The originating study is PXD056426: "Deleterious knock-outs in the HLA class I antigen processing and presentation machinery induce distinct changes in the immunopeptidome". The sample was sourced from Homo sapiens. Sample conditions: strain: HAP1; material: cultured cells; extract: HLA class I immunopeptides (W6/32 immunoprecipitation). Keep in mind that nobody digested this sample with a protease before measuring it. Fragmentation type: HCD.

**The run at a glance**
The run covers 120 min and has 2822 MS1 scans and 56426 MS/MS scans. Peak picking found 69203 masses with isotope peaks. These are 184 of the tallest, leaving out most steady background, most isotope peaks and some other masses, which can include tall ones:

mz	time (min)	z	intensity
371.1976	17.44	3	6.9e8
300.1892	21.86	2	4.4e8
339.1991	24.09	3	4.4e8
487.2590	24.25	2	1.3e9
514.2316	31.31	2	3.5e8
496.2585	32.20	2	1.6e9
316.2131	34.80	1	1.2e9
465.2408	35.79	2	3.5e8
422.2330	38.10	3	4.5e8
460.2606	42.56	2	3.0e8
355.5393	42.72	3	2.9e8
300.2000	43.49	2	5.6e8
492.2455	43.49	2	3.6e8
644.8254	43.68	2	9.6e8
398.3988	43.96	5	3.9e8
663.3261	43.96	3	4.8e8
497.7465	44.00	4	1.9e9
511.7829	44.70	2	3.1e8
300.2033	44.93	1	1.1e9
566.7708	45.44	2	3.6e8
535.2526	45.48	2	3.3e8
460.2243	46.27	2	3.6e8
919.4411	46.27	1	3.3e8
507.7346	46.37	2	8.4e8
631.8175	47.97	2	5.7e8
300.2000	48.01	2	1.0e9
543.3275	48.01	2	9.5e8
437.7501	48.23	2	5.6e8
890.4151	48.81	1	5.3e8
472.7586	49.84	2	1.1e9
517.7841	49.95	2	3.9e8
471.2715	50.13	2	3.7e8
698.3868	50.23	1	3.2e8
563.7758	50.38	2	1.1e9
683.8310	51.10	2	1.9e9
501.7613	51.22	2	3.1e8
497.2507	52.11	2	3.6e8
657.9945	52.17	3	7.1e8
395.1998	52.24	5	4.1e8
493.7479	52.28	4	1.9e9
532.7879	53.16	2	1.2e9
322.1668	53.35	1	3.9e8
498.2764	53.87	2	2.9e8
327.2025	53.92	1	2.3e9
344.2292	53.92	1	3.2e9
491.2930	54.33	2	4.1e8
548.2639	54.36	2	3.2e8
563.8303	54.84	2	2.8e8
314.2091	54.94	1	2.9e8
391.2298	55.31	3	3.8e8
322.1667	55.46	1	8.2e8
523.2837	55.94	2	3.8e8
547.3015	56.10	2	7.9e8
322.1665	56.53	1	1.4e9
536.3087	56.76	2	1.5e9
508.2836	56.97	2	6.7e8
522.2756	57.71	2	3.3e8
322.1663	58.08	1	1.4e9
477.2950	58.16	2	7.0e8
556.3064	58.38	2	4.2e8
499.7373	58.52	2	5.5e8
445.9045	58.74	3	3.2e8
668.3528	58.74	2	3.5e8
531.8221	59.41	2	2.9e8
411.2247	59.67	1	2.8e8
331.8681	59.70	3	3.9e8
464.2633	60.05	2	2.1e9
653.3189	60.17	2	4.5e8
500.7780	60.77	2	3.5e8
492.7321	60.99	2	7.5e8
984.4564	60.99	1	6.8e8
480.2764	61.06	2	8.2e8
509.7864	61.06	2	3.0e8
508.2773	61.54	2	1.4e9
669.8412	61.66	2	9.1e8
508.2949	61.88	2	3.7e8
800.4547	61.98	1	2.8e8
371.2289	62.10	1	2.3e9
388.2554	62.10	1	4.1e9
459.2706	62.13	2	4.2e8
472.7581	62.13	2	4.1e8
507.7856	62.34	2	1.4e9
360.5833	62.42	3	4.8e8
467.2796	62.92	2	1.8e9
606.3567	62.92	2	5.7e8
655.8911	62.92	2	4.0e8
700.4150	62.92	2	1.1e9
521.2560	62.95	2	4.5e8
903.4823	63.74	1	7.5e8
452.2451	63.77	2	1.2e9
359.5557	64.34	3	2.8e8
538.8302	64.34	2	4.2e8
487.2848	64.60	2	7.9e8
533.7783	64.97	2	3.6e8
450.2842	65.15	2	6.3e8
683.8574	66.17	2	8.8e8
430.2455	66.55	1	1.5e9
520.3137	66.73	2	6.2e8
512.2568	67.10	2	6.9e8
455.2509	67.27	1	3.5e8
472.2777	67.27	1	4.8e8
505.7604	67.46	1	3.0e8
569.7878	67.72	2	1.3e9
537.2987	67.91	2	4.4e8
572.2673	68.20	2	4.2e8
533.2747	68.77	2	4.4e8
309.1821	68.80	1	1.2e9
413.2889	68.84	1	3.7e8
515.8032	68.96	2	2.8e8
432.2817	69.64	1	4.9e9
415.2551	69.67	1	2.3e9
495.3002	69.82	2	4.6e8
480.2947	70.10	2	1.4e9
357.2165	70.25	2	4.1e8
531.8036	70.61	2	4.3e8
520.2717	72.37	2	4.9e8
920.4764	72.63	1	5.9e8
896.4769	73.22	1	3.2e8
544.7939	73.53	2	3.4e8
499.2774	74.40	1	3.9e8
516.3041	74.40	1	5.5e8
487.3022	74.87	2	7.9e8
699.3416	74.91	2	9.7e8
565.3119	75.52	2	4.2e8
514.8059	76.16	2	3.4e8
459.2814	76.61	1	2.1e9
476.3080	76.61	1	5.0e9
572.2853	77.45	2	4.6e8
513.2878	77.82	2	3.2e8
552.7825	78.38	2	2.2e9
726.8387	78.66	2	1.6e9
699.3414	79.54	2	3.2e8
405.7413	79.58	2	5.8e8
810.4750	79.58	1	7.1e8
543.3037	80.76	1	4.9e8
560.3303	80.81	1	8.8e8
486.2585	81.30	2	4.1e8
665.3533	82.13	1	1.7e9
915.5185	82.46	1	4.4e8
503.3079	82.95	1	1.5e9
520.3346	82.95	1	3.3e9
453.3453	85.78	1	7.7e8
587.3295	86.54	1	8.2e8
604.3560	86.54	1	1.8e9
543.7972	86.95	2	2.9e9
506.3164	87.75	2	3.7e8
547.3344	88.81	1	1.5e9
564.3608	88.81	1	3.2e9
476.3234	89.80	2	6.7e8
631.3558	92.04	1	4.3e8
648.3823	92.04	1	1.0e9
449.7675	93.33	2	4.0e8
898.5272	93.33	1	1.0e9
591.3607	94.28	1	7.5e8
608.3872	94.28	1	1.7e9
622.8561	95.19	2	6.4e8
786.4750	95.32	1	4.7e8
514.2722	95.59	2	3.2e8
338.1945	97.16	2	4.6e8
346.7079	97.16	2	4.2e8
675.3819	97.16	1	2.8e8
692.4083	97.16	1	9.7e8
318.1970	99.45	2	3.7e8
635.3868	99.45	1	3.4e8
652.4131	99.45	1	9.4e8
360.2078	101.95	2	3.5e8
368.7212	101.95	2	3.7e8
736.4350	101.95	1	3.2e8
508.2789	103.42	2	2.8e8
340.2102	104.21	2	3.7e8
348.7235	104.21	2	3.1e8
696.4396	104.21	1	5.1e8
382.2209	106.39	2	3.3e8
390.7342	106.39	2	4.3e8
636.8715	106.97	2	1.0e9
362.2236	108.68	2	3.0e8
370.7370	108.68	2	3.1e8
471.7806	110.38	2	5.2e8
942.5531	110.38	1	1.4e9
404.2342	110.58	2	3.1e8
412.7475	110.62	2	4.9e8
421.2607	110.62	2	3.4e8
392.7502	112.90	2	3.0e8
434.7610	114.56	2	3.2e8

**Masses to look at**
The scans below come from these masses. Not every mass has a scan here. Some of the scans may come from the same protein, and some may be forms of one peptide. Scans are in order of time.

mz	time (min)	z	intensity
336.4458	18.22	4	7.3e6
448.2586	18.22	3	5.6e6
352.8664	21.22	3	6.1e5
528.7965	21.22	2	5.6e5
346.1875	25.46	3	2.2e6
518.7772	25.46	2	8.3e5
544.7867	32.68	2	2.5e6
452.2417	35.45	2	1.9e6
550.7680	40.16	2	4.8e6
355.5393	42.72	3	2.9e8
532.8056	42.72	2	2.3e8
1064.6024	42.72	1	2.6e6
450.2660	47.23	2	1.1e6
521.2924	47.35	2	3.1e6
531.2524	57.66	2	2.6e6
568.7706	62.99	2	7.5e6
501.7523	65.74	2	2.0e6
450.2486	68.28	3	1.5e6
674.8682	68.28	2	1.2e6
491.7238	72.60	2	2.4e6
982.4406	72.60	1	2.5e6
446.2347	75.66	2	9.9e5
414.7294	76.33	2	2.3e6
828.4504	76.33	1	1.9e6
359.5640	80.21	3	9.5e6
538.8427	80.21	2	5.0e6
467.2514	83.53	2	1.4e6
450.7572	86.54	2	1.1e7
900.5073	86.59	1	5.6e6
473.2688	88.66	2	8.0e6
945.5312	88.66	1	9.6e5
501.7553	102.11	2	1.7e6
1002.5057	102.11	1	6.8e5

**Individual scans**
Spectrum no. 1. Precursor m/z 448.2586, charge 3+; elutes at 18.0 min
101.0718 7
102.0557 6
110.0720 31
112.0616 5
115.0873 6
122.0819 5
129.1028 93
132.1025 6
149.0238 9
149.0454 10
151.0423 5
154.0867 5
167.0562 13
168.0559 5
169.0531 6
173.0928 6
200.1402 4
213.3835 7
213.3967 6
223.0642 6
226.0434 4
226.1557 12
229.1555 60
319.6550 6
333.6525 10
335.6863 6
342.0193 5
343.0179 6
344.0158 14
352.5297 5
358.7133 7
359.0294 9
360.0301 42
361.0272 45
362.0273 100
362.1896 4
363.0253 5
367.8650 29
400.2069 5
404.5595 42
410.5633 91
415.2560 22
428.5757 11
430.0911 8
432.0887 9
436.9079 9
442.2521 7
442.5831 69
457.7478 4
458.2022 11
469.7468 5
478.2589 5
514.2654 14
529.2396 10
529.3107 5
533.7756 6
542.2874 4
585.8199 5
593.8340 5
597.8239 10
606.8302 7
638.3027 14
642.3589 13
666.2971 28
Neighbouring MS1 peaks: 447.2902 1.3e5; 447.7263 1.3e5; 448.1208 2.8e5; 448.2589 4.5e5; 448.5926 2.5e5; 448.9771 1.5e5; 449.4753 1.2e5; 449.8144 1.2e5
Best candidate: RELDRERQKL 99%
Protein: Charged multivesicular body protein 2a (CHMP2A, O43633)
Labelled peaks:
- y1, 132.10
- y6²⁺, 415.26
- y8²⁺, 529.31
- y9²⁺, 593.83
- b4, 514.27
- b5²⁺, 335.69
- b6²⁺, 400.21
- b7²⁺, 478.26
- b8²⁺, 542.29
- b7-NH3²⁺, 469.75
- b8-NH3²⁺, 533.78
- b9-NH3²⁺, 597.82
- precursor-H2O³⁺, 442.25
- precursor-NH3³⁺, 442.58
- Imm-Q, 101.07
- Imm-E, 102.06

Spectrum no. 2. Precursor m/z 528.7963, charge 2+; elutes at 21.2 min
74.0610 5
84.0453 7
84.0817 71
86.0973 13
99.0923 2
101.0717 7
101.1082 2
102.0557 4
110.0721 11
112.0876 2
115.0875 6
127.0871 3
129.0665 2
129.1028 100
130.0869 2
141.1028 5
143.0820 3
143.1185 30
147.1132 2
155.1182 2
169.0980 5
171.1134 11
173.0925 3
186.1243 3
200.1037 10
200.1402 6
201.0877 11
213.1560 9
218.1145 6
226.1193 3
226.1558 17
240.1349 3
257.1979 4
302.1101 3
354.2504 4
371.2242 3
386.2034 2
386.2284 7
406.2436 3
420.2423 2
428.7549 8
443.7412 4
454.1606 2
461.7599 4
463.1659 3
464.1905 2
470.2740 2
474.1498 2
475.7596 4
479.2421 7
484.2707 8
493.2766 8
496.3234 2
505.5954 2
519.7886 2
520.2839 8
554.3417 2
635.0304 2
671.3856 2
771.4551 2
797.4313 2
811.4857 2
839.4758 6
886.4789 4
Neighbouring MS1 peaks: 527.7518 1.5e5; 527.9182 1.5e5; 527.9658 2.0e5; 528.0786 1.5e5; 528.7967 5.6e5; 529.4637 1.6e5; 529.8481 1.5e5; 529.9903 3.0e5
Best candidate: GLDKRTPAQA 99%
Protein: Protein FAM32A (FAM32A, Q9Y421)
Labelled peaks:
- y2, 218.11
- y4, 386.20
- y7, 771.46
- y7²⁺, 386.23
- y8, 886.48
- y8²⁺, 443.74
- b2, 171.11
- b6, 671.39
- b8, 839.48
- b8²⁺, 420.24
- b9²⁺, 484.27
- y2-H2O, 200.10
- y2-NH3, 201.09
- b9-NH3²⁺, 475.76
- a2, 143.12
- a8, 811.49
- precursor-H2O²⁺, 519.79
- precursor-NH3²⁺, 520.28
- Imm-T, 74.06
- Imm-Q-NH3, 84.05
- Imm-K-NH3, 84.08
- Imm-L/I, 86.10
- Imm-Q, 101.07
- Imm-K, 101.11
- Imm-R-NH3, 112.09

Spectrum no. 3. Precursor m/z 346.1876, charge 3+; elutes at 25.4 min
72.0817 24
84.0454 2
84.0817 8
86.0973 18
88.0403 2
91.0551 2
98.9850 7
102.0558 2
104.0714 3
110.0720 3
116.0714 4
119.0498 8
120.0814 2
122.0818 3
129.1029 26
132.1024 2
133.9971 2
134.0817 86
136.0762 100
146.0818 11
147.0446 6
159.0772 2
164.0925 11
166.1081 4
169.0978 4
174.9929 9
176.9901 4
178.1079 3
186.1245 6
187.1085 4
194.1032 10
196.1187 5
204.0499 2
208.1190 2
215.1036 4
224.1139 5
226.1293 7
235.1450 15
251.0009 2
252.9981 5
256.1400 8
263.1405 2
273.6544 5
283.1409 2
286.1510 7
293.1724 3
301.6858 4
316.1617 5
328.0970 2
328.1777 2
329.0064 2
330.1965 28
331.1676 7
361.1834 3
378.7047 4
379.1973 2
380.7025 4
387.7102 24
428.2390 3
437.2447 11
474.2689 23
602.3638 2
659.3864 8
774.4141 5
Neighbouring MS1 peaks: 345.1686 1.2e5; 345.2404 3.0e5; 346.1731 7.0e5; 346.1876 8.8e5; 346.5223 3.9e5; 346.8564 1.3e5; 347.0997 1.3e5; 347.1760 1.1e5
Best candidate: YVDGKGREL 99%
Protein: Spectrin alpha chain, non-erythrocytic 1 (SPTAN1, Q13813)
Labelled peaks:
- y1, 132.10
- y4, 474.27
- y5, 602.36
- y5²⁺, 301.69
- y6, 659.39
- y6²⁺, 330.20
- y7, 774.41
- y7²⁺, 387.71
- y8²⁺, 437.24
- b2, 263.14
- y5-NH3²⁺, 293.17
- y7-H2O²⁺, 378.70
- y7-NH3²⁺, 379.20
- y8-H2O²⁺, 428.24
- a2, 235.15
- internal GK, 186.12
- internal VD-CO, 187.11
- internal VD, 215.10
- internal RE, 286.15
- Imm-V, 72.08
- Imm-E-H2O, 84.05
- Imm-K-NH3, 84.08
- Imm-L/I, 86.10
- Imm-D, 88.04
- Imm-E, 102.06
- Imm-Y, 136.08

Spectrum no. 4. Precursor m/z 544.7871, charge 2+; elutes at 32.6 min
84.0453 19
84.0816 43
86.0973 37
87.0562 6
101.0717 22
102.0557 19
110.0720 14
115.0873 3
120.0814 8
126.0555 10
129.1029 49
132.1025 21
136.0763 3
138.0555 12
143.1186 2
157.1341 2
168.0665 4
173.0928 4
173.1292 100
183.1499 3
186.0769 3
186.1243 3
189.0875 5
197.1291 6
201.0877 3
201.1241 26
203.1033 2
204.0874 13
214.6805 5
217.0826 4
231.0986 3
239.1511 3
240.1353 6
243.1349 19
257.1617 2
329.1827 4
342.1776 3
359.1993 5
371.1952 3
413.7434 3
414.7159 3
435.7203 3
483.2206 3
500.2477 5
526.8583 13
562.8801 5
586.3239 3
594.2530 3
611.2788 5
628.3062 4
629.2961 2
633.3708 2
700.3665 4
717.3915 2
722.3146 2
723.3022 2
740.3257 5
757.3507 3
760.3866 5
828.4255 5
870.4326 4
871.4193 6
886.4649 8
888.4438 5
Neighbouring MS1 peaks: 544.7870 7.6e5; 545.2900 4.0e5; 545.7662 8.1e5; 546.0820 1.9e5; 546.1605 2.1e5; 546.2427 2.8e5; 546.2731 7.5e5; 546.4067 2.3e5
Best candidate: SLQKENQEL 99%
Protein: Nestin (NES, P48681)
Labelled peaks:
- y1, 132.10
- y6, 760.39
- y7, 888.44
- b2, 201.12
- b3, 329.18
- b5, 586.32
- b6, 700.37
- b7, 828.43
- b7²⁺, 414.72
- y2-H2O, 243.13
- y3-H2O, 371.20
- y7-H2O, 870.43
- y7-NH3, 871.42
- y7-H2O²⁺, 435.72
- a2, 173.13
- internal QK, 257.16
- internal QKEN, 500.25
- Imm-E-H2O, 84.05
- Imm-K-NH3, 84.08
- Imm-L/I, 86.10
- Imm-N, 87.06
- Imm-Q, 101.07
- Imm-E, 102.06

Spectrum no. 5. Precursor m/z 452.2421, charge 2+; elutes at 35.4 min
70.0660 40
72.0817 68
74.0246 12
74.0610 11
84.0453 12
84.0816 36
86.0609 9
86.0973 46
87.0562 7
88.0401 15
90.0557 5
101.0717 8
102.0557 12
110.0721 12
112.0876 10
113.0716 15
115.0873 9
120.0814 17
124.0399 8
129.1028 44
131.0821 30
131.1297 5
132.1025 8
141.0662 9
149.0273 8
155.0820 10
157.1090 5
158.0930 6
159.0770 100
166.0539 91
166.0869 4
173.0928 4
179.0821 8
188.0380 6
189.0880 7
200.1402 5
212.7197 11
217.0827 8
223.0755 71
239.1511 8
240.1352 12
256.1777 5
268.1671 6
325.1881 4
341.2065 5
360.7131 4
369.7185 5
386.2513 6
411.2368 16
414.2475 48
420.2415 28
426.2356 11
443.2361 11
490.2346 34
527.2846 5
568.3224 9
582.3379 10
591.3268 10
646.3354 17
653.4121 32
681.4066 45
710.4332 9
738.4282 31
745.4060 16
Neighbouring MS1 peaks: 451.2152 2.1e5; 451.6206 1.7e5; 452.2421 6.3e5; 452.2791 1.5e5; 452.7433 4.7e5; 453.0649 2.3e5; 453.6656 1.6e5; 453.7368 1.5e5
Best candidate: GTVRPGLGM[Oxidation] 99%
Protein: All-trans-retinol 13,14-reductase (RETSAT, Q6NUM9)
Labelled peaks:
- y1, 166.05
- y2, 223.08
- y5, 490.23
- y6, 646.34
- y7, 745.41
- b2, 159.08
- b4, 414.25
- b6, 568.32
- b7, 681.41
- b7²⁺, 341.21
- b8, 738.43
- b8²⁺, 369.72
- y1-CH4SO, 102.06
- y5-CH4SO, 426.24
- y6-CH4SO, 582.34
- b2-H2O, 141.07
- b3-H2O, 240.14
- b8-H2O²⁺, 360.71
- a2, 131.08
- a4, 386.25
- a7, 653.41
- a8, 710.43
- precursor-CH4SO²⁺, 420.24
- precursor-H2O²⁺, 443.24
- internal PG, 155.08
- internal VR, 256.18
- internal PGL, 268.17
- internal PGLG, 325.19
- Imm-P, 70.07
- Imm-V, 72.08
- Imm-T, 74.06
- Imm-L/I, 86.10
- Imm-R-NH3, 112.09

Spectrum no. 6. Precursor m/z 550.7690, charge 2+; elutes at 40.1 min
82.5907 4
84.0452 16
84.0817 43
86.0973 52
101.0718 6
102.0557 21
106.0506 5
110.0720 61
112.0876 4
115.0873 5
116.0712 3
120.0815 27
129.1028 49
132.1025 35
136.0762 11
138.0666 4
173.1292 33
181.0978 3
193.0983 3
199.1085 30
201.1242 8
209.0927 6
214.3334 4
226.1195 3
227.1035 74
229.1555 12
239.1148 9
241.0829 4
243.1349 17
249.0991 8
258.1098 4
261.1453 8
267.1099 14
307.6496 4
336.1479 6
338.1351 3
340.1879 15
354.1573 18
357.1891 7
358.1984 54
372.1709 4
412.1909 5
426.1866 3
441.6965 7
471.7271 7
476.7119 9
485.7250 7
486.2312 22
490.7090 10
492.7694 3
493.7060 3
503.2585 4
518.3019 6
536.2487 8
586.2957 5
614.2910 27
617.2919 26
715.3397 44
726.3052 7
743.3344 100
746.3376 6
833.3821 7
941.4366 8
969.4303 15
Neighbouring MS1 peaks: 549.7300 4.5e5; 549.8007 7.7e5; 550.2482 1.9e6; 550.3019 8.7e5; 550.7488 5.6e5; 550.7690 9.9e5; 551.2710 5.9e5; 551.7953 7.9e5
Best candidate: REAEQEPEL 99%
Protein: Intraflagellar transport protein 140 homolog (IFT140, Q96RY7)
Labelled peaks:
- y1, 132.10
- y2, 261.15
- y3, 358.20
- b3, 357.19
- b4, 486.23
- b5, 614.29
- b5²⁺, 307.65
- b6, 743.33
- b6²⁺, 372.17
- b8, 969.43
- y2-H2O, 243.13
- y3-H2O, 340.19
- b6-NH3, 726.31
- a5, 586.30
- a6, 715.34
- a8, 941.44
- Imm-E-H2O, 84.05
- Imm-L/I, 86.10
- Imm-Q, 101.07
- Imm-E, 102.06
- Imm-R-NH3, 112.09

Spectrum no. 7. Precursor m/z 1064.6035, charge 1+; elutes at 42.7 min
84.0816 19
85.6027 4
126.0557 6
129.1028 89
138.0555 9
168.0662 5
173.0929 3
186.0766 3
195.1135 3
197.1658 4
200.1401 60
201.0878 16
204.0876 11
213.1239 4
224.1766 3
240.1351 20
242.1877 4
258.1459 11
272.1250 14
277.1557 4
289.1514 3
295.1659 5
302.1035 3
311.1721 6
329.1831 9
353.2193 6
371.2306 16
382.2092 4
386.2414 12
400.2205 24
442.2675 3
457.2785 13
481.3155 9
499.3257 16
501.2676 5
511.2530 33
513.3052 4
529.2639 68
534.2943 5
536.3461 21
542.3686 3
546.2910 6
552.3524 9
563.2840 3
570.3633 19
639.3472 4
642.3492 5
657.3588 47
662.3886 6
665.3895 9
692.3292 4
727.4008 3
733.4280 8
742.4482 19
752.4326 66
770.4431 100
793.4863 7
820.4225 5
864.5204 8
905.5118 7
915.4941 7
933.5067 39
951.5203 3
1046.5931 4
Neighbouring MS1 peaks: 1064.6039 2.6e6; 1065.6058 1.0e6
Best candidate: AEAKEKIYL 99%
Protein: Leucine--tRNA ligase, cytoplasmic (LARS1, Q9P2J5)
Labelled peaks:
- y2, 295.17
- y4, 536.35
- y5, 665.39
- y6, 793.49
- y7, 864.52
- b2, 201.09
- b3, 272.13
- b4, 400.22
- b5, 529.26
- b6, 657.36
- b7, 770.44
- b8, 933.51
- y2-H2O, 277.16
- b4-H2O, 382.21
- b5-H2O, 511.25
- b6-H2O, 639.35
- b7-H2O, 752.43
- b8-H2O, 915.49
- a2, 173.09
- a5, 501.27
- a7, 742.45
- a8, 905.51
- precursor-H2O, 1046.59
- internal AK, 200.14
- internal KE-H2O, 240.14
- internal KI, 242.19
- internal KE, 258.15
- internal EAK-H2O, 311.17
- internal EAK, 329.18
- internal EKI-H2O, 353.22
- internal EKI, 371.23
- internal KEK, 386.24
- internal AKEK, 457.28
- internal KEKI, 499.33
- internal EKIY, 534.29
- Imm-K-NH3, 84.08

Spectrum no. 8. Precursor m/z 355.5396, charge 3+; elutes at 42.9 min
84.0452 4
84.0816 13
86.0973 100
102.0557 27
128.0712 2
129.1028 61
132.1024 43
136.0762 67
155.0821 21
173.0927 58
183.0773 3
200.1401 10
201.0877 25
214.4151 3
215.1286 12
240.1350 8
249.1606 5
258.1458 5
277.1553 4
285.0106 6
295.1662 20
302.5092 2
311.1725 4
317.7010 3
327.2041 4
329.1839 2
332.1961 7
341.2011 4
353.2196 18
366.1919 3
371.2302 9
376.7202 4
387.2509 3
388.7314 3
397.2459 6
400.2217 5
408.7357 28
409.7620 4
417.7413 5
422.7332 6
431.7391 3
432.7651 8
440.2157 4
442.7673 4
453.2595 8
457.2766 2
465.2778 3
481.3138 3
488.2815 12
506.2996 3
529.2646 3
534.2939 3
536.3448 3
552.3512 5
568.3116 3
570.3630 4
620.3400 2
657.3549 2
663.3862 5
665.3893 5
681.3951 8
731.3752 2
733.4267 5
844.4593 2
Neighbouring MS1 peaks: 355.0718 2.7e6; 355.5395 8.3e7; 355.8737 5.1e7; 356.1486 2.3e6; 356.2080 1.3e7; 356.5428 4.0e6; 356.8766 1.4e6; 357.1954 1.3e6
The same neutral mass as scan 7, in a different charge state and at about the same time. The peaks in common include scan 7's b2, b4, b5, b6, y2, y4 and y5.
Best candidate: AEAKEKIYL 99%
Protein: Leucine--tRNA ligase, cytoplasmic (LARS1, Q9P2J5)
Labelled peaks:
- y1, 132.10
- y2, 295.17
- y4, 536.34
- y5, 665.39
- y6²⁺, 397.25
- y7²⁺, 432.77
- b2, 201.09
- b4, 400.22
- b5, 529.26
- b6, 657.35
- b6²⁺, 329.18
- y2-H2O, 277.16
- y6-NH3²⁺, 388.73
- y8-H2O²⁺, 488.28
- b2-H2O, 183.08
- b7-H2O²⁺, 376.72
- a2, 173.09
- internal AK, 200.14
- internal KE-H2O, 240.14
- internal KE, 258.15
- internal EKI-H2O, 353.22
- internal EKI, 371.23
- internal AKEK, 457.28
- internal EKIY, 534.29
- Imm-E-H2O, 84.05
- Imm-K-NH3, 84.08
- Imm-L/I, 86.10
- Imm-E, 102.06
- Imm-Y, 136.08

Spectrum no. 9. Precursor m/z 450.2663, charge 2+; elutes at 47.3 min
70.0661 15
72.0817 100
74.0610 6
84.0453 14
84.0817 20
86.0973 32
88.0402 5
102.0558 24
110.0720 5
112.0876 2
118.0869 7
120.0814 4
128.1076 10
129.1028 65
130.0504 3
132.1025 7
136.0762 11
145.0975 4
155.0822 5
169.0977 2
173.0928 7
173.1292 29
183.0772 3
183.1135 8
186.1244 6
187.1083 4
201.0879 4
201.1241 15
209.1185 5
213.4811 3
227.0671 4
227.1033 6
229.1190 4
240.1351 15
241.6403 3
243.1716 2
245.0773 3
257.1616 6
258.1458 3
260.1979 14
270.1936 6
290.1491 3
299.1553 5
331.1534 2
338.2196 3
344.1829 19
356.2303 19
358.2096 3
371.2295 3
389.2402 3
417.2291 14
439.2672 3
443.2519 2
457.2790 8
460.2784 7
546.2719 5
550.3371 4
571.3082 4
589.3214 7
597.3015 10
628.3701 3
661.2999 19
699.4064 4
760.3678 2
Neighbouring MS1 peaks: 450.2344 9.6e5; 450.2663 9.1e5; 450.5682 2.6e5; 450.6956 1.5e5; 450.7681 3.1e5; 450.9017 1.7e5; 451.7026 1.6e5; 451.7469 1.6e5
Best candidate: VTAGKVPEV 99%
Protein: TNFAIP3-interacting protein 1 (TNIP1, Q15025)
Labelled peaks:
- y1, 118.09
- y3, 344.18
- y4, 443.25
- y6, 628.37
- y7, 699.41
- b2, 201.12
- b5, 457.28
- y2-H2O, 229.12
- b2-H2O, 183.11
- b5-H2O, 439.27
- a2, 173.13
- internal AGK, 257.16
- internal AGKV, 356.23
- internal TAGK, 358.21
- Imm-P, 70.07
- Imm-V, 72.08
- Imm-T, 74.06
- Imm-E-H2O, 84.05
- Imm-K-NH3, 84.08
- Imm-E, 102.06
Apparently also in the isolation window: RLM[Oxidation]EDVEAEKL, charge 3, m/z 450.23; its peaks: y1 132.10, y2 260.20, b2 270.19, y3 389.24, b3 417.23, y4 460.28, b4 546.27, y5 589.32, b5 661.30, b6 760.37

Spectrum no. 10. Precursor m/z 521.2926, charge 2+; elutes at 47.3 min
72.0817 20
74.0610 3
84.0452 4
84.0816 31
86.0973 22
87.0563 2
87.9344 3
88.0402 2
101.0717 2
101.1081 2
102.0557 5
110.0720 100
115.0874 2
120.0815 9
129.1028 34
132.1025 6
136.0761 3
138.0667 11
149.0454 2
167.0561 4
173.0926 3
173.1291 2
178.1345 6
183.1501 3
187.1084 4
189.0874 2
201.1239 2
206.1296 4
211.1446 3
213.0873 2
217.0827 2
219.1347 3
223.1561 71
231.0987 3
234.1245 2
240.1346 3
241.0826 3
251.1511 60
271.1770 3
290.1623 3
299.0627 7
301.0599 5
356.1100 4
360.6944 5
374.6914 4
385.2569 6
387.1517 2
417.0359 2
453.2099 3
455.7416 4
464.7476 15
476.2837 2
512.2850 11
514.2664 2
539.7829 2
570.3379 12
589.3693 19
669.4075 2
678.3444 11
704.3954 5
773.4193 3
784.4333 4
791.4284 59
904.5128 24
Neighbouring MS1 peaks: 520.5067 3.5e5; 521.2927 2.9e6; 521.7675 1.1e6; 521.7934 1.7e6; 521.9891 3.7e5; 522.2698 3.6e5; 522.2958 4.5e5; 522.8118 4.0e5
Best candidate: HLSDTTVRL 99%
Protein: X-ray radiation resistance-associated protein 1 (XRRA1, Q6P2D8)
Labelled peaks:
- y1, 132.10
- y5, 589.37
- y6, 704.40
- y7, 791.43
- y8, 904.51
- b2, 251.15
- b4, 453.21
- b8²⁺, 455.74
- y2-NH3, 271.18
- y7-H2O, 773.42
- a2, 223.16
- precursor-H2O²⁺, 512.29
- internal LS-CO, 173.13
- internal DT-CO, 189.09
- internal LS, 201.12
- internal DT, 217.08
- Imm-V, 72.08
- Imm-T, 74.06
- Imm-L/I, 86.10
- Imm-D, 88.04
- Imm-H, 110.07

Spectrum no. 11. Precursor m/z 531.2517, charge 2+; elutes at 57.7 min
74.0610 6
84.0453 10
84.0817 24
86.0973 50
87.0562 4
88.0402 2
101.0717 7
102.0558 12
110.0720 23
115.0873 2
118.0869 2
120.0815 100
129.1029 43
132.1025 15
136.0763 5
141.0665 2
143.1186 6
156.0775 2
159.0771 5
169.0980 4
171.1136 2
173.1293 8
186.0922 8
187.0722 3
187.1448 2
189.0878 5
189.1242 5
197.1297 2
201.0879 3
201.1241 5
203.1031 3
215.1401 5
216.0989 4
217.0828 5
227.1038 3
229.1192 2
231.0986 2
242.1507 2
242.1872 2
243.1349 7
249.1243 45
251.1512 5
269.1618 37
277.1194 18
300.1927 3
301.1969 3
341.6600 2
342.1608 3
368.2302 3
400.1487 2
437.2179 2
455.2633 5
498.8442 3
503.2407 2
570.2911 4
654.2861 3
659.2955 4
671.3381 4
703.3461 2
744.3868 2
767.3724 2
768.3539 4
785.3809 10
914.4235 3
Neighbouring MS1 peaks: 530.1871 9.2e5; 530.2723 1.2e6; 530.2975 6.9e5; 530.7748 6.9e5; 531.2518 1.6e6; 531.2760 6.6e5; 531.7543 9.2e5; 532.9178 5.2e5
Best candidate: FENTDSVHL 99%
Protein: RNA-binding protein 34 (RBM34, P42696)
Labelled peaks:
- y1, 132.10
- y2, 269.16
- y3, 368.23
- y4, 455.26
- y5, 570.29
- y6, 671.34
- y7, 785.38
- y8, 914.42
- b2, 277.12
- y2-H2O, 251.15
- y7-H2O, 767.37
- y7-NH3, 768.35
- a2, 249.12
- internal TD-CO, 189.09
- internal NT, 216.10
- internal TD, 217.08
- Imm-T, 74.06
- Imm-E-H2O, 84.05
- Imm-L/I, 86.10
- Imm-N, 87.06
- Imm-D, 88.04
- Imm-E, 102.06
- Imm-H, 110.07
- Imm-F, 120.08

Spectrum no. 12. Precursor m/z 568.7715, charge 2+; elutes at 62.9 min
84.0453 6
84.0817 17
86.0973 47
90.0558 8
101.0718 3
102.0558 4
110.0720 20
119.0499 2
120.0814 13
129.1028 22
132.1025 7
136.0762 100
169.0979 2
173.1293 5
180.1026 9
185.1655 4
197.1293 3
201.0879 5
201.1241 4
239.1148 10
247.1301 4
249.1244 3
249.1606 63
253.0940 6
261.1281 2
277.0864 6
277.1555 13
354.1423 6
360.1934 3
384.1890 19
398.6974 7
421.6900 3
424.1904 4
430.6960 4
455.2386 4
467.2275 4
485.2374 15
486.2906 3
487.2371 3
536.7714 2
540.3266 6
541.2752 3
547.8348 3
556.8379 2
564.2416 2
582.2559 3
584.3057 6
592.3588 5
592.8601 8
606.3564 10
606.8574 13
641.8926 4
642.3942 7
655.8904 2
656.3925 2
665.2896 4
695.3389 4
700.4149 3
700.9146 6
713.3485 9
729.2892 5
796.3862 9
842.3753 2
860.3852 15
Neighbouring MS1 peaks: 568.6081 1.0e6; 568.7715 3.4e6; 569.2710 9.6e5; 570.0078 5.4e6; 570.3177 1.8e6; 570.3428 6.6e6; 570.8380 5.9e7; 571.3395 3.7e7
Best candidate: YLM[Oxidation]EVTHDL 99%
Protein: Leucine--tRNA ligase, cytoplasmic (LARS1, Q9P2J5)
Labelled peaks:
- y1, 132.10
- y2, 247.13
- y3, 384.19
- y4, 485.24
- y5, 584.31
- y6, 713.35
- y7, 860.39
- y7²⁺, 430.70
- y8²⁺, 487.24
- b2, 277.16
- b3, 424.19
- y4-H2O, 467.23
- y6-H2O, 695.34
- y7-CH4SO, 796.39
- y7-H2O, 842.38
- y7-CH4SO²⁺, 398.70
- y7-H2O²⁺, 421.69
- y8-CH4SO²⁺, 455.24
- b3-CH4SO, 360.19
- a2, 249.16
- precursor-CH4SO²⁺, 536.77
- internal VT-CO, 173.13
- internal VT, 201.12
- internal TH, 239.11
- internal HD, 253.09
- internal LM[Oxidation], 261.13
- internal M[Oxidation]E, 277.09
- internal THD, 354.14
- Imm-E-H2O, 84.05
- Imm-L/I, 86.10
- Imm-E, 102.06
- Imm-H, 110.07
- Imm-Y, 136.08

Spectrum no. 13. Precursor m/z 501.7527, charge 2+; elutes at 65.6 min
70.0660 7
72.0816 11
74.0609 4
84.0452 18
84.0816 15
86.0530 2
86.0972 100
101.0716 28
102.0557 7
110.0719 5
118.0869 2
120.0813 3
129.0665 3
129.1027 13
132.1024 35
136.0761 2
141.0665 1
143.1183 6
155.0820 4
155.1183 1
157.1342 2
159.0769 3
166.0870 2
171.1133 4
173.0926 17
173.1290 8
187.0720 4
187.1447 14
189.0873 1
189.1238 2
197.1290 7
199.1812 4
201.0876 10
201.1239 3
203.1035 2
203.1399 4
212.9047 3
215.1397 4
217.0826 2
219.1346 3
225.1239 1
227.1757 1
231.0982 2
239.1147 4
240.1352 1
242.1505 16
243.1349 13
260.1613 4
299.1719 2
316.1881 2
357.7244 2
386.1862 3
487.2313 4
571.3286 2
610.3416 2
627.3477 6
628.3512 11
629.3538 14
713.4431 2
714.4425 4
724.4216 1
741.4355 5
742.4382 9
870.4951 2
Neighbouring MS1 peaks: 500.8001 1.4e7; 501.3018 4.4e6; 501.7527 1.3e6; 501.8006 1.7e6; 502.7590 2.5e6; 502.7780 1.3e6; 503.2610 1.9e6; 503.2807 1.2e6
Best candidate: AETFHTPSL 80% / something unlisted 20%
Protein: TOX high mobility group box family member 4 (TOX4, O94842), if the peptide is right
Labelled peaks:
- y1, 132.10
- y2, 219.13
- y3, 316.19
- b2, 201.09
- y2-H2O, 201.12
- a2, 173.09
- internal TFHT, 487.23
- Imm-P, 70.07
- Imm-T, 74.06
- Imm-E-H2O, 84.05
- Imm-L/I, 86.10
- Imm-E, 102.06
- Imm-H, 110.07
- Imm-F, 120.08

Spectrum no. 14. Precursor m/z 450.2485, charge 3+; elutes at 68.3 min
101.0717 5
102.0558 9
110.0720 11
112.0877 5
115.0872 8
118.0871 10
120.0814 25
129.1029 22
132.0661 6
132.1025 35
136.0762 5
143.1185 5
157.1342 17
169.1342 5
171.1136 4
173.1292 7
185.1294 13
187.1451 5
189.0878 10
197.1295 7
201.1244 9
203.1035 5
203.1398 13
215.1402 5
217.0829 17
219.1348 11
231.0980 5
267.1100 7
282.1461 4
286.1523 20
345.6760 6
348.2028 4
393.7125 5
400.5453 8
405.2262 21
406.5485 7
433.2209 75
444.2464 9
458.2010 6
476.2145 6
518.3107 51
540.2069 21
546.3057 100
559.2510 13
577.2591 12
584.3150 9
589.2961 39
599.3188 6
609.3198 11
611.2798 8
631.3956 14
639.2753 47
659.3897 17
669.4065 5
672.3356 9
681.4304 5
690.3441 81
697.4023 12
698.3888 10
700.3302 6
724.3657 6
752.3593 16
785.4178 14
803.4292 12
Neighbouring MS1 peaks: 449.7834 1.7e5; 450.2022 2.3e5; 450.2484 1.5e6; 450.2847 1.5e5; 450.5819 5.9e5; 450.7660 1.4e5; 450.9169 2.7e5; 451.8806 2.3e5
Best candidate: REFLLTGREDL 99%
Protein: Importin-4 (IPO4, Q8TEX9)
Labelled peaks:
- y1, 132.10
- y5, 589.30
- y6, 690.34
- y6²⁺, 345.68
- y7, 803.43
- b2, 286.15
- b3, 433.22
- b4, 546.31
- b5, 659.39
- b10²⁺, 609.32
- y6-H2O, 672.34
- y7-H2O, 785.42
- a3, 405.23
- a4, 518.31
- a5, 631.40
- precursor-H2O³⁺, 444.25
- internal LT-CO, 187.15
- internal LT-H2O, 197.13
- internal LT, 215.14
- internal GRED, 458.20
- Imm-E, 102.06
- Imm-R-NH3, 112.09
- Imm-F, 120.08

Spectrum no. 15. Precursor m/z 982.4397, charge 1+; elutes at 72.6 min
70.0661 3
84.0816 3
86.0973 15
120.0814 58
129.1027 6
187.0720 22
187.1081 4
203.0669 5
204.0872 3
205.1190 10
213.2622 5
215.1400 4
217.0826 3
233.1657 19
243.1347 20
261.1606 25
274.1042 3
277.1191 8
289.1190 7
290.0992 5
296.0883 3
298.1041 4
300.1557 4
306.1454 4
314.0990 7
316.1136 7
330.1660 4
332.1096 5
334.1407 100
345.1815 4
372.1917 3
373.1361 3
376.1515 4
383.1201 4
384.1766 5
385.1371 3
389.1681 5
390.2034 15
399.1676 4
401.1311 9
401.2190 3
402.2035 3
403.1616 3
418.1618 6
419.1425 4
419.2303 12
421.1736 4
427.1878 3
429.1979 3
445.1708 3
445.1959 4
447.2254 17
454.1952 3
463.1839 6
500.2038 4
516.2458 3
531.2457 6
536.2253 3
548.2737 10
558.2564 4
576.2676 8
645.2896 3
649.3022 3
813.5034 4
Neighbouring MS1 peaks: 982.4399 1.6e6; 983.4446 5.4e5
Best candidate: GEFLESDSV 99%
Protein: Nestin (NES, P48681)
Labelled peaks:
- y2, 205.12
- y5, 536.23
- y6, 649.30
- b2, 187.07
- b3, 334.14
- b4, 447.23
- b5, 576.27
- y2-H2O, 187.11
- y4-H2O, 389.17
- b5-H2O, 558.26
- b6-H2O, 645.29
- a3, 306.15
- a4, 419.23
- a5, 548.27
- internal SD, 203.07
- internal LE-CO, 215.14
- internal ES, 217.08
- internal FL-CO, 233.17
- internal LE, 243.13
- internal FL, 261.16
- internal EF, 277.12
- internal SDS, 290.10
- internal ESD-H2O, 314.10
- internal LES, 330.17
- internal ESD, 332.11
- internal EFL-H2O, 372.19
- internal EFL, 390.20
- internal ESDS, 419.14
- internal LESD, 445.20
- Imm-L/I, 86.10
- Imm-F, 120.08

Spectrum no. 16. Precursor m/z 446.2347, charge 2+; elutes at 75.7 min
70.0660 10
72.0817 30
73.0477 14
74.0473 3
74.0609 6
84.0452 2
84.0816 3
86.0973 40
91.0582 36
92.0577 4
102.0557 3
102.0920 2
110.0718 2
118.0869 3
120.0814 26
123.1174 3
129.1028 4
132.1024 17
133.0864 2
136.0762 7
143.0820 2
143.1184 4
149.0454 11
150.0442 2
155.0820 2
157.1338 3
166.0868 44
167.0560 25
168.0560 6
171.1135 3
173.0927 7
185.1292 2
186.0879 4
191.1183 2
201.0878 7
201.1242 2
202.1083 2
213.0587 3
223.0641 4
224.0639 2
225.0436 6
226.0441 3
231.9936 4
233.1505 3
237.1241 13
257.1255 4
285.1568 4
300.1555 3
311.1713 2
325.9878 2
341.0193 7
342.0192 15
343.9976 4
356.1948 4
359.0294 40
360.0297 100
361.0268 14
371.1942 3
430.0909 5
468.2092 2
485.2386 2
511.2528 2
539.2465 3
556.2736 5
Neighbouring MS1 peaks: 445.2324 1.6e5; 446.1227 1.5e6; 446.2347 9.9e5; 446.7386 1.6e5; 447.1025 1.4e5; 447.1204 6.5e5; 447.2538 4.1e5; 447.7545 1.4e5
Best candidate: AEVANAVAF 99%
Protein: ATP-binding cassette sub-family B member 10, mitochondrial (ABCB10, Q9NRK6)
Labelled peaks:
- y1, 166.09
- y2, 237.12
- b2, 201.09
- b3, 300.16
- b4, 371.19
- b5, 485.24
- b6, 556.27
- b5-NH3, 468.21
- b6-NH3, 539.25
- a2, 173.09
- internal ANA, 257.13
- internal VAN, 285.16
- internal VANA, 356.19
- Imm-V, 72.08
- Imm-E-H2O, 84.05
- Imm-E, 102.06
- Imm-F, 120.08

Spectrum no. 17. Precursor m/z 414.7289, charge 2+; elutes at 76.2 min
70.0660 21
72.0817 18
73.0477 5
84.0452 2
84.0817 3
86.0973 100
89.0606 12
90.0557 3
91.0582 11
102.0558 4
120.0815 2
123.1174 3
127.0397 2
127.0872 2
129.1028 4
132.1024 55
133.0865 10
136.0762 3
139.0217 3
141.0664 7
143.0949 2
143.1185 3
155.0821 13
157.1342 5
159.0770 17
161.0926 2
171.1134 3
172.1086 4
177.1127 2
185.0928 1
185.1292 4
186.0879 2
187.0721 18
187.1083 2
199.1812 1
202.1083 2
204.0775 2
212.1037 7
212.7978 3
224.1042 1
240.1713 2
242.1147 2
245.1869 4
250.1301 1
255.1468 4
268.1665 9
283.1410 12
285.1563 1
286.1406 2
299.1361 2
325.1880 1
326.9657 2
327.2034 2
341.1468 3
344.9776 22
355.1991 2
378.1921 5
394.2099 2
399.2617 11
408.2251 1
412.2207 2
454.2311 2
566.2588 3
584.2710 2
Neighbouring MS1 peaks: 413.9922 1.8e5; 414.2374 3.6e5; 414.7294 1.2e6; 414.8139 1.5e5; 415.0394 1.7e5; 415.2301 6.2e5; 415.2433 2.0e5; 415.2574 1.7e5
Best candidate: GEVGSPGLL 95%
Protein: Importin-4 (IPO4, Q8TEX9)
Labelled peaks:
- y1, 132.10
- y2, 245.19
- y4, 399.26
- b2, 187.07
- b3, 286.14
- b7, 584.27
- b7-H2O, 566.26
- a2, 159.08
- internal PG-CO, 127.09
- internal GL-CO, 143.12
- internal PG, 155.08
- internal GL, 171.11
- internal SP, 185.09
- internal GSP-H2O, 224.10
- internal GSP, 242.11
- internal PGL, 268.17
- internal GSPG, 299.14
- internal SPGL, 355.20
- Imm-P, 70.07
- Imm-V, 72.08
- Imm-E-H2O, 84.05
- Imm-L/I, 86.10
- Imm-E, 102.06

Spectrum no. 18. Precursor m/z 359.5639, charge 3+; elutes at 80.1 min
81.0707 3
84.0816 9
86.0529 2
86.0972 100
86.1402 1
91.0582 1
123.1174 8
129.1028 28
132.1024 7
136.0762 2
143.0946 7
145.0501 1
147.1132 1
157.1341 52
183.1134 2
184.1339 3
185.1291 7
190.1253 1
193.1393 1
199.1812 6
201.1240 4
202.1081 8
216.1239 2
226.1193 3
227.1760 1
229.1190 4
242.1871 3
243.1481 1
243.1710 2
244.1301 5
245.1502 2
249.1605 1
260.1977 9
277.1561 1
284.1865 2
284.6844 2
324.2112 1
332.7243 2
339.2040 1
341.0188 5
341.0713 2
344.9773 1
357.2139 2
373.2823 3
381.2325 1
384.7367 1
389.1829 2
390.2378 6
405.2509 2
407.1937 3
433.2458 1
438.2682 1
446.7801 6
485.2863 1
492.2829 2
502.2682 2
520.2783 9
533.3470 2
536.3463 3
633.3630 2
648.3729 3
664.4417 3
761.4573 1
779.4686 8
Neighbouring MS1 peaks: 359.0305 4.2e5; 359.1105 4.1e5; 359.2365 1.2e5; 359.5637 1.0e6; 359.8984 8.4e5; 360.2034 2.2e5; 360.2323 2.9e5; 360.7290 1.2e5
Best candidate: AIIDKYIKL 99%
Protein: All-trans-retinol 13,14-reductase (RETSAT, Q6NUM9)
Labelled peaks:
- y1, 132.10
- y2, 260.20
- y3, 373.28
- y4, 536.35
- y5, 664.44
- y5²⁺, 332.72
- y6, 779.47
- y6²⁺, 390.24
- y7²⁺, 446.78
- b2, 185.13
- y2-H2O, 242.19
- y2-NH3, 243.17
- y5-NH3²⁺, 324.21
- y6-H2O, 761.46
- y6-H2O²⁺, 381.23
- y7-NH3²⁺, 438.27
- a2, 157.13
- internal II-CO, 199.18
- internal ID-CO, 201.12
- internal II, 227.18
- internal ID, 229.12
- internal DK, 244.13
- internal YI-CO, 249.16
- internal YI, 277.16
- internal IDK, 357.21
- internal KYI, 405.25
- internal DKY, 407.19
- internal IDKY, 520.28
- internal KYIK, 533.35
- Imm-K-NH3, 84.08
- Imm-L/I, 86.10
- Imm-Y, 136.08

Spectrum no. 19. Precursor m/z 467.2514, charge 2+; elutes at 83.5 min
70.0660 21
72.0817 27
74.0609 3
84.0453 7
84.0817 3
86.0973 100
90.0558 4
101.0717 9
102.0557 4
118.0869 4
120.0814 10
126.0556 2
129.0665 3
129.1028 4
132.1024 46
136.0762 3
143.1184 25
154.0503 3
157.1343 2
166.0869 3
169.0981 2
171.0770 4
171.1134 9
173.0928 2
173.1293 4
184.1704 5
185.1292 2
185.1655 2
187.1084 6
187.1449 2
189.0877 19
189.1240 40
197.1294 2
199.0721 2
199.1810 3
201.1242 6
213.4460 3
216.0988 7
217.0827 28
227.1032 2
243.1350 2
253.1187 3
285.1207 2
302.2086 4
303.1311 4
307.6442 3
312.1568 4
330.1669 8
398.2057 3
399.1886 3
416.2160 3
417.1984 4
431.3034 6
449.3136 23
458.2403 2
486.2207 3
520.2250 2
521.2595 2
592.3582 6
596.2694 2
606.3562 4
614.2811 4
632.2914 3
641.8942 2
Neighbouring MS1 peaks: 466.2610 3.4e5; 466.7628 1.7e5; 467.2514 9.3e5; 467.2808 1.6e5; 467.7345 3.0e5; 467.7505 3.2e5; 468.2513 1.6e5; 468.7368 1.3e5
Best candidate: SELSSQLGL 99%
Protein: TOX high mobility group box family member 4 (TOX4, O94842)
Labelled peaks:
- y1, 132.10
- y2, 189.12
- y3, 302.21
- b2, 217.08
- b3, 330.17
- b4, 417.20
- b6, 632.29
- y2-H2O, 171.11
- b2-H2O, 199.07
- b3-H2O, 312.16
- b4-H2O, 399.19
- b5-H2O, 486.22
- b6-H2O, 614.28
- a2, 189.09
- precursor-H2O²⁺, 458.24
- internal LS-CO, 173.13
- internal LS, 201.12
- internal SQ, 216.10
- internal EL, 243.14
- internal SSQ-H2O, 285.12
- internal SSQ, 303.13
- internal LSSQ, 416.22
- Imm-E-H2O, 84.05
- Imm-L/I, 86.10
- Imm-Q, 101.07
- Imm-E, 102.06

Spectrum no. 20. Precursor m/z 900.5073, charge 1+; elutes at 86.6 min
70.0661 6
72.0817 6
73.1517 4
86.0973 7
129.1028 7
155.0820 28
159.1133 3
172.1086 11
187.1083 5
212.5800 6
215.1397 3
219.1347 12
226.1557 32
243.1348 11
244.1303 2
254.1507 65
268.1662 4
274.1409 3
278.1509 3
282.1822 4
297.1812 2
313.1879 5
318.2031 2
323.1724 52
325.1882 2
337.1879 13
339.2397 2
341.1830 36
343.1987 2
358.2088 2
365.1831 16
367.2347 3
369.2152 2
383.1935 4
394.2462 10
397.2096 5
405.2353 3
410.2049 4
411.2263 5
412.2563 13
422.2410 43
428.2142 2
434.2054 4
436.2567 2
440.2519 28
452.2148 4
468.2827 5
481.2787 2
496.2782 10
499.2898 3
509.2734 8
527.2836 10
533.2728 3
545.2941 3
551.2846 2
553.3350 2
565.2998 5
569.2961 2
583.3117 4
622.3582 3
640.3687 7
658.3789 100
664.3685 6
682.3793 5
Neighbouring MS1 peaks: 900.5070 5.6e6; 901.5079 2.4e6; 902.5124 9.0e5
Best candidate: IEPGVSVSL 99%
Protein: Leucine--tRNA ligase, cytoplasmic (LARS1, Q9P2J5)
Labelled peaks:
- y2, 219.13
- y3, 318.20
- y4, 405.24
- y7, 658.38
- b2, 243.13
- b4, 397.21
- b5, 496.28
- b6, 583.31
- b7, 682.38
- y7-H2O, 640.37
- b6-H2O, 565.30
- b7-H2O, 664.37
- a2, 215.14
- a4, 369.22
- a5, 468.28
- internal GVS, 244.13
- internal PGV, 254.15
- internal SVS, 274.14
- internal PGVS, 341.18
- internal GVSV, 343.20
- internal EPGV, 383.19
- internal PGVSV, 440.25
- internal PGVSVS, 527.28
- Imm-P, 70.07
- Imm-V, 72.08
- Imm-L/I, 86.10

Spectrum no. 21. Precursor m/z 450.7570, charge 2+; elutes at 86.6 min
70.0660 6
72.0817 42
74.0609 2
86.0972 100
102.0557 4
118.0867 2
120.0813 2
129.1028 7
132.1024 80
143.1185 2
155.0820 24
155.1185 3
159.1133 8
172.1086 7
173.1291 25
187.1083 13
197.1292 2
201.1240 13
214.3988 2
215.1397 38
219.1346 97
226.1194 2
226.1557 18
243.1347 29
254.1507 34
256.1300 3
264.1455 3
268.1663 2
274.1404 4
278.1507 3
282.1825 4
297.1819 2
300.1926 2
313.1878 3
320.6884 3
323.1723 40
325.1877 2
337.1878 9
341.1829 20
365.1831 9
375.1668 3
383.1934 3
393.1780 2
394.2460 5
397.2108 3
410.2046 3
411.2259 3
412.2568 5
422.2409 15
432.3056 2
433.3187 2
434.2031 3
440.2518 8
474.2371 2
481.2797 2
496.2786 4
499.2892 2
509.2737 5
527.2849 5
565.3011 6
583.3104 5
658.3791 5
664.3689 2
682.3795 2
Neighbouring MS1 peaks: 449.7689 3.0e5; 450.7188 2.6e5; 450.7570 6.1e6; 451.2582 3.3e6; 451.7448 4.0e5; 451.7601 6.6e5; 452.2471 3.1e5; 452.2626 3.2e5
Same neutral mass as scan 20, at another charge and at about the same time. Recurring here: that scan's b2, b4, b5, b6, b7, y2 and y7.
Best candidate: IEPGVSVSL 99%
Protein: Leucine--tRNA ligase, cytoplasmic (LARS1, Q9P2J5)
Labelled peaks:
- y1, 132.10
- y2, 219.13
- y7, 658.38
- b2, 243.13
- b4, 397.21
- b5, 496.28
- b6, 583.31
- b7, 682.38
- y2-H2O, 201.12
- y3-H2O, 300.19
- b6-H2O, 565.30
- b7-H2O, 664.37
- a2, 215.14
- internal PG, 155.08
- internal VS-CO, 159.11
- internal VS, 187.11
- internal PGV, 254.15
- internal SVS-H2O, 256.13
- internal SVS, 274.14
- internal PGVS, 341.18
- internal EPGV, 383.19
- internal PGVSV, 440.25
- internal PGVSVS, 527.28
- Imm-P, 70.07
- Imm-V, 72.08
- Imm-L/I, 86.10
- Imm-E, 102.06

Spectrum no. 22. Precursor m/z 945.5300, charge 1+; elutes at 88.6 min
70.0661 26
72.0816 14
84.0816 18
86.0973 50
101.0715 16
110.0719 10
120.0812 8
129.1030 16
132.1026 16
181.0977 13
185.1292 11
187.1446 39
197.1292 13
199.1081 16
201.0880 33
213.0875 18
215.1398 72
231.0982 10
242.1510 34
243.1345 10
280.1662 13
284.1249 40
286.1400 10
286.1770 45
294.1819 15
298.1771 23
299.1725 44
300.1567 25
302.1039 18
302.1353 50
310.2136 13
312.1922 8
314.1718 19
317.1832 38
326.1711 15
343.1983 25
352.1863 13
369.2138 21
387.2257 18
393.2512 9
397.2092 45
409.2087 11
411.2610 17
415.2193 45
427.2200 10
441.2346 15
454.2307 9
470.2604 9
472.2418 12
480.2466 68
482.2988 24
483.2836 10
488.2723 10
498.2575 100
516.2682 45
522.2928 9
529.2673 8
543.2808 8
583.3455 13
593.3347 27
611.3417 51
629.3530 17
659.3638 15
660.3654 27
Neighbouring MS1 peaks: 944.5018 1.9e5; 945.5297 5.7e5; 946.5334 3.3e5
Best candidate: TLAETIQGL 99%
Protein: Importin-4 (IPO4, Q8TEX9)
Labelled peaks:
- y1, 132.10
- y3, 317.18
- y6, 660.37
- b2, 215.14
- b3, 286.18
- b4, 415.22
- b5, 516.27
- b6, 629.35
- y3-H2O, 299.17
- b4-H2O, 397.21
- b5-H2O, 498.26
- b6-H2O, 611.34
- a2, 187.14
- a4, 387.23
- a5, 488.27
- internal AET-H2O, 284.12
- internal AET, 302.14
- internal LAE, 314.17
- internal TIQ, 343.20
- internal ETIQ, 472.24
- Imm-L/I, 86.10
- Imm-Q, 101.07

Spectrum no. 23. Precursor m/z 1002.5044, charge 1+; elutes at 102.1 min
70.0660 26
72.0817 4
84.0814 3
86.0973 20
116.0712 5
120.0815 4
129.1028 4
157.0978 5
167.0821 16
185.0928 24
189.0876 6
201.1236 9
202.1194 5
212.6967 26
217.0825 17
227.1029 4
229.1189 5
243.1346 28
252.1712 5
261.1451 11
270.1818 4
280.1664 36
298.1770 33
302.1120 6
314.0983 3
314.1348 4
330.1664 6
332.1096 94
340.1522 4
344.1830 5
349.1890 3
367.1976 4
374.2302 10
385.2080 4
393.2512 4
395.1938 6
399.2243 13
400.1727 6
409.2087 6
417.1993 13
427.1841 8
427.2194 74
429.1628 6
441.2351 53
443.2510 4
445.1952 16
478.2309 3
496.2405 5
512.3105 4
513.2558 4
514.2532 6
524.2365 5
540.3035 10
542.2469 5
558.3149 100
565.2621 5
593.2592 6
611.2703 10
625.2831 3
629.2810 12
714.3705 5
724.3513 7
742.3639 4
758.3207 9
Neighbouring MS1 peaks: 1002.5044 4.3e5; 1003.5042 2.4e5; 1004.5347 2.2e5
Best candidate: SEDLPSLEL 99%
Protein: Intraflagellar transport protein 140 homolog (IFT140, Q96RY7)
Labelled peaks:
- y2, 261.15
- y3, 374.23
- y5, 558.31
- b2, 217.08
- b3, 332.11
- b4, 445.20
- b5, 542.25
- b6, 629.28
- b7, 742.36
- y2-H2O, 243.13
- y4-H2O, 443.25
- y5-H2O, 540.30
- b4-H2O, 427.18
- b5-H2O, 524.24
- b6-H2O, 611.27
- b7-H2O, 724.35
- a2, 189.09
- a4, 417.20
- a5, 514.25
- a7, 714.37
- internal PS-CO, 157.10
- internal PS-H2O, 167.08
- internal PS, 185.09
- internal SL, 201.12
- internal DL, 229.12
- internal LPS-H2O, 280.17
- internal LPS, 298.18
- internal SLE, 330.17
- internal PSLE, 427.22
- Imm-P, 70.07
- Imm-L/I, 86.10

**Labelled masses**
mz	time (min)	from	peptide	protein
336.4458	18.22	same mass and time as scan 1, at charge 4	RELDRERQKL	CHMP2A
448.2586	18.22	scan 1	RELDRERQKL	CHMP2A
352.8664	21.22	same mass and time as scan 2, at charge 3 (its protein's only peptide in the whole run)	GLDKRTPAQA	FAM32A (rests on one peptide)
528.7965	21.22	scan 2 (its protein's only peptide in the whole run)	GLDKRTPAQA	FAM32A (rests on one peptide)
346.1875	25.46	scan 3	YVDGKGREL	SPTAN1
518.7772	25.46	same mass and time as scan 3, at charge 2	YVDGKGREL	SPTAN1
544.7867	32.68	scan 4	SLQKENQEL	NES
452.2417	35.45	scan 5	GTVRPGLGM[Oxidation]	RETSAT
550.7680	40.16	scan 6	REAEQEPEL	IFT140
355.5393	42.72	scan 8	AEAKEKIYL	LARS1
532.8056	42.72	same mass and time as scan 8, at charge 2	AEAKEKIYL	LARS1
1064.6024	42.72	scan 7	AEAKEKIYL	LARS1
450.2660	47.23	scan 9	VTAGKVPEV	TNIP1
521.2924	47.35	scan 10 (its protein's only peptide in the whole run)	HLSDTTVRL	XRRA1 (rests on one peptide)
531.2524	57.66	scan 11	FENTDSVHL	RBM34
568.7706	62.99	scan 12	YLM[Oxidation]EVTHDL	LARS1
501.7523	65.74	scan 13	AETFHTPSL (uncertain)	TOX4, if the peptide is right
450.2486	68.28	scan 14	REFLLTGREDL	IPO4
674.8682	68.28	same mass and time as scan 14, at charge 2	REFLLTGREDL	IPO4
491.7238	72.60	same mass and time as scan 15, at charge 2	GEFLESDSV	NES
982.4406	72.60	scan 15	GEFLESDSV	NES
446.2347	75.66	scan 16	AEVANAVAF	ABCB10
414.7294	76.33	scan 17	GEVGSPGLL	IPO4
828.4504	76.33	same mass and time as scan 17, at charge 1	GEVGSPGLL	IPO4
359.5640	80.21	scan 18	AIIDKYIKL	RETSAT
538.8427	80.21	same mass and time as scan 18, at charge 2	AIIDKYIKL	RETSAT
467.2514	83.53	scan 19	SELSSQLGL	TOX4
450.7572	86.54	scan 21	IEPGVSVSL	LARS1
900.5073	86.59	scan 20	IEPGVSVSL	LARS1
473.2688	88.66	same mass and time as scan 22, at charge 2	TLAETIQGL	IPO4
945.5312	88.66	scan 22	TLAETIQGL	IPO4
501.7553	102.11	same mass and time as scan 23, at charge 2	SEDLPSLEL	IFT140
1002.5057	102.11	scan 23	SEDLPSLEL	IFT140

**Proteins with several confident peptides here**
- Scans 4 and 15: 2 peptides of Nestin (NES, P48681). These scans cover residues 627-635 and 1455-1463 of its 1621 residues.
- Scans 5 and 18: 2 peptides of All-trans-retinol 13,14-reductase (RETSAT, Q6NUM9). These scans cover residues 189-197 and 379-387 of its 610 residues.
- Scans 6 and 23: 2 peptides of Intraflagellar transport protein 140 homolog (IFT140, Q96RY7). These scans cover residues 837-845 and 939-947 of its 1462 residues.
- Scans 7, 8, 12, 20 and 21: 3 peptides of Leucine--tRNA ligase, cytoplasmic (LARS1, Q9P2J5). These scans cover residues 461-469, 901-909 and 1063-1071 of its 1176 residues.
- Scans 14, 17 and 22: 3 peptides of Importin-4 (IPO4, Q8TEX9). These scans cover residues 169-177, 527-537 and 881-889 of its 1081 residues.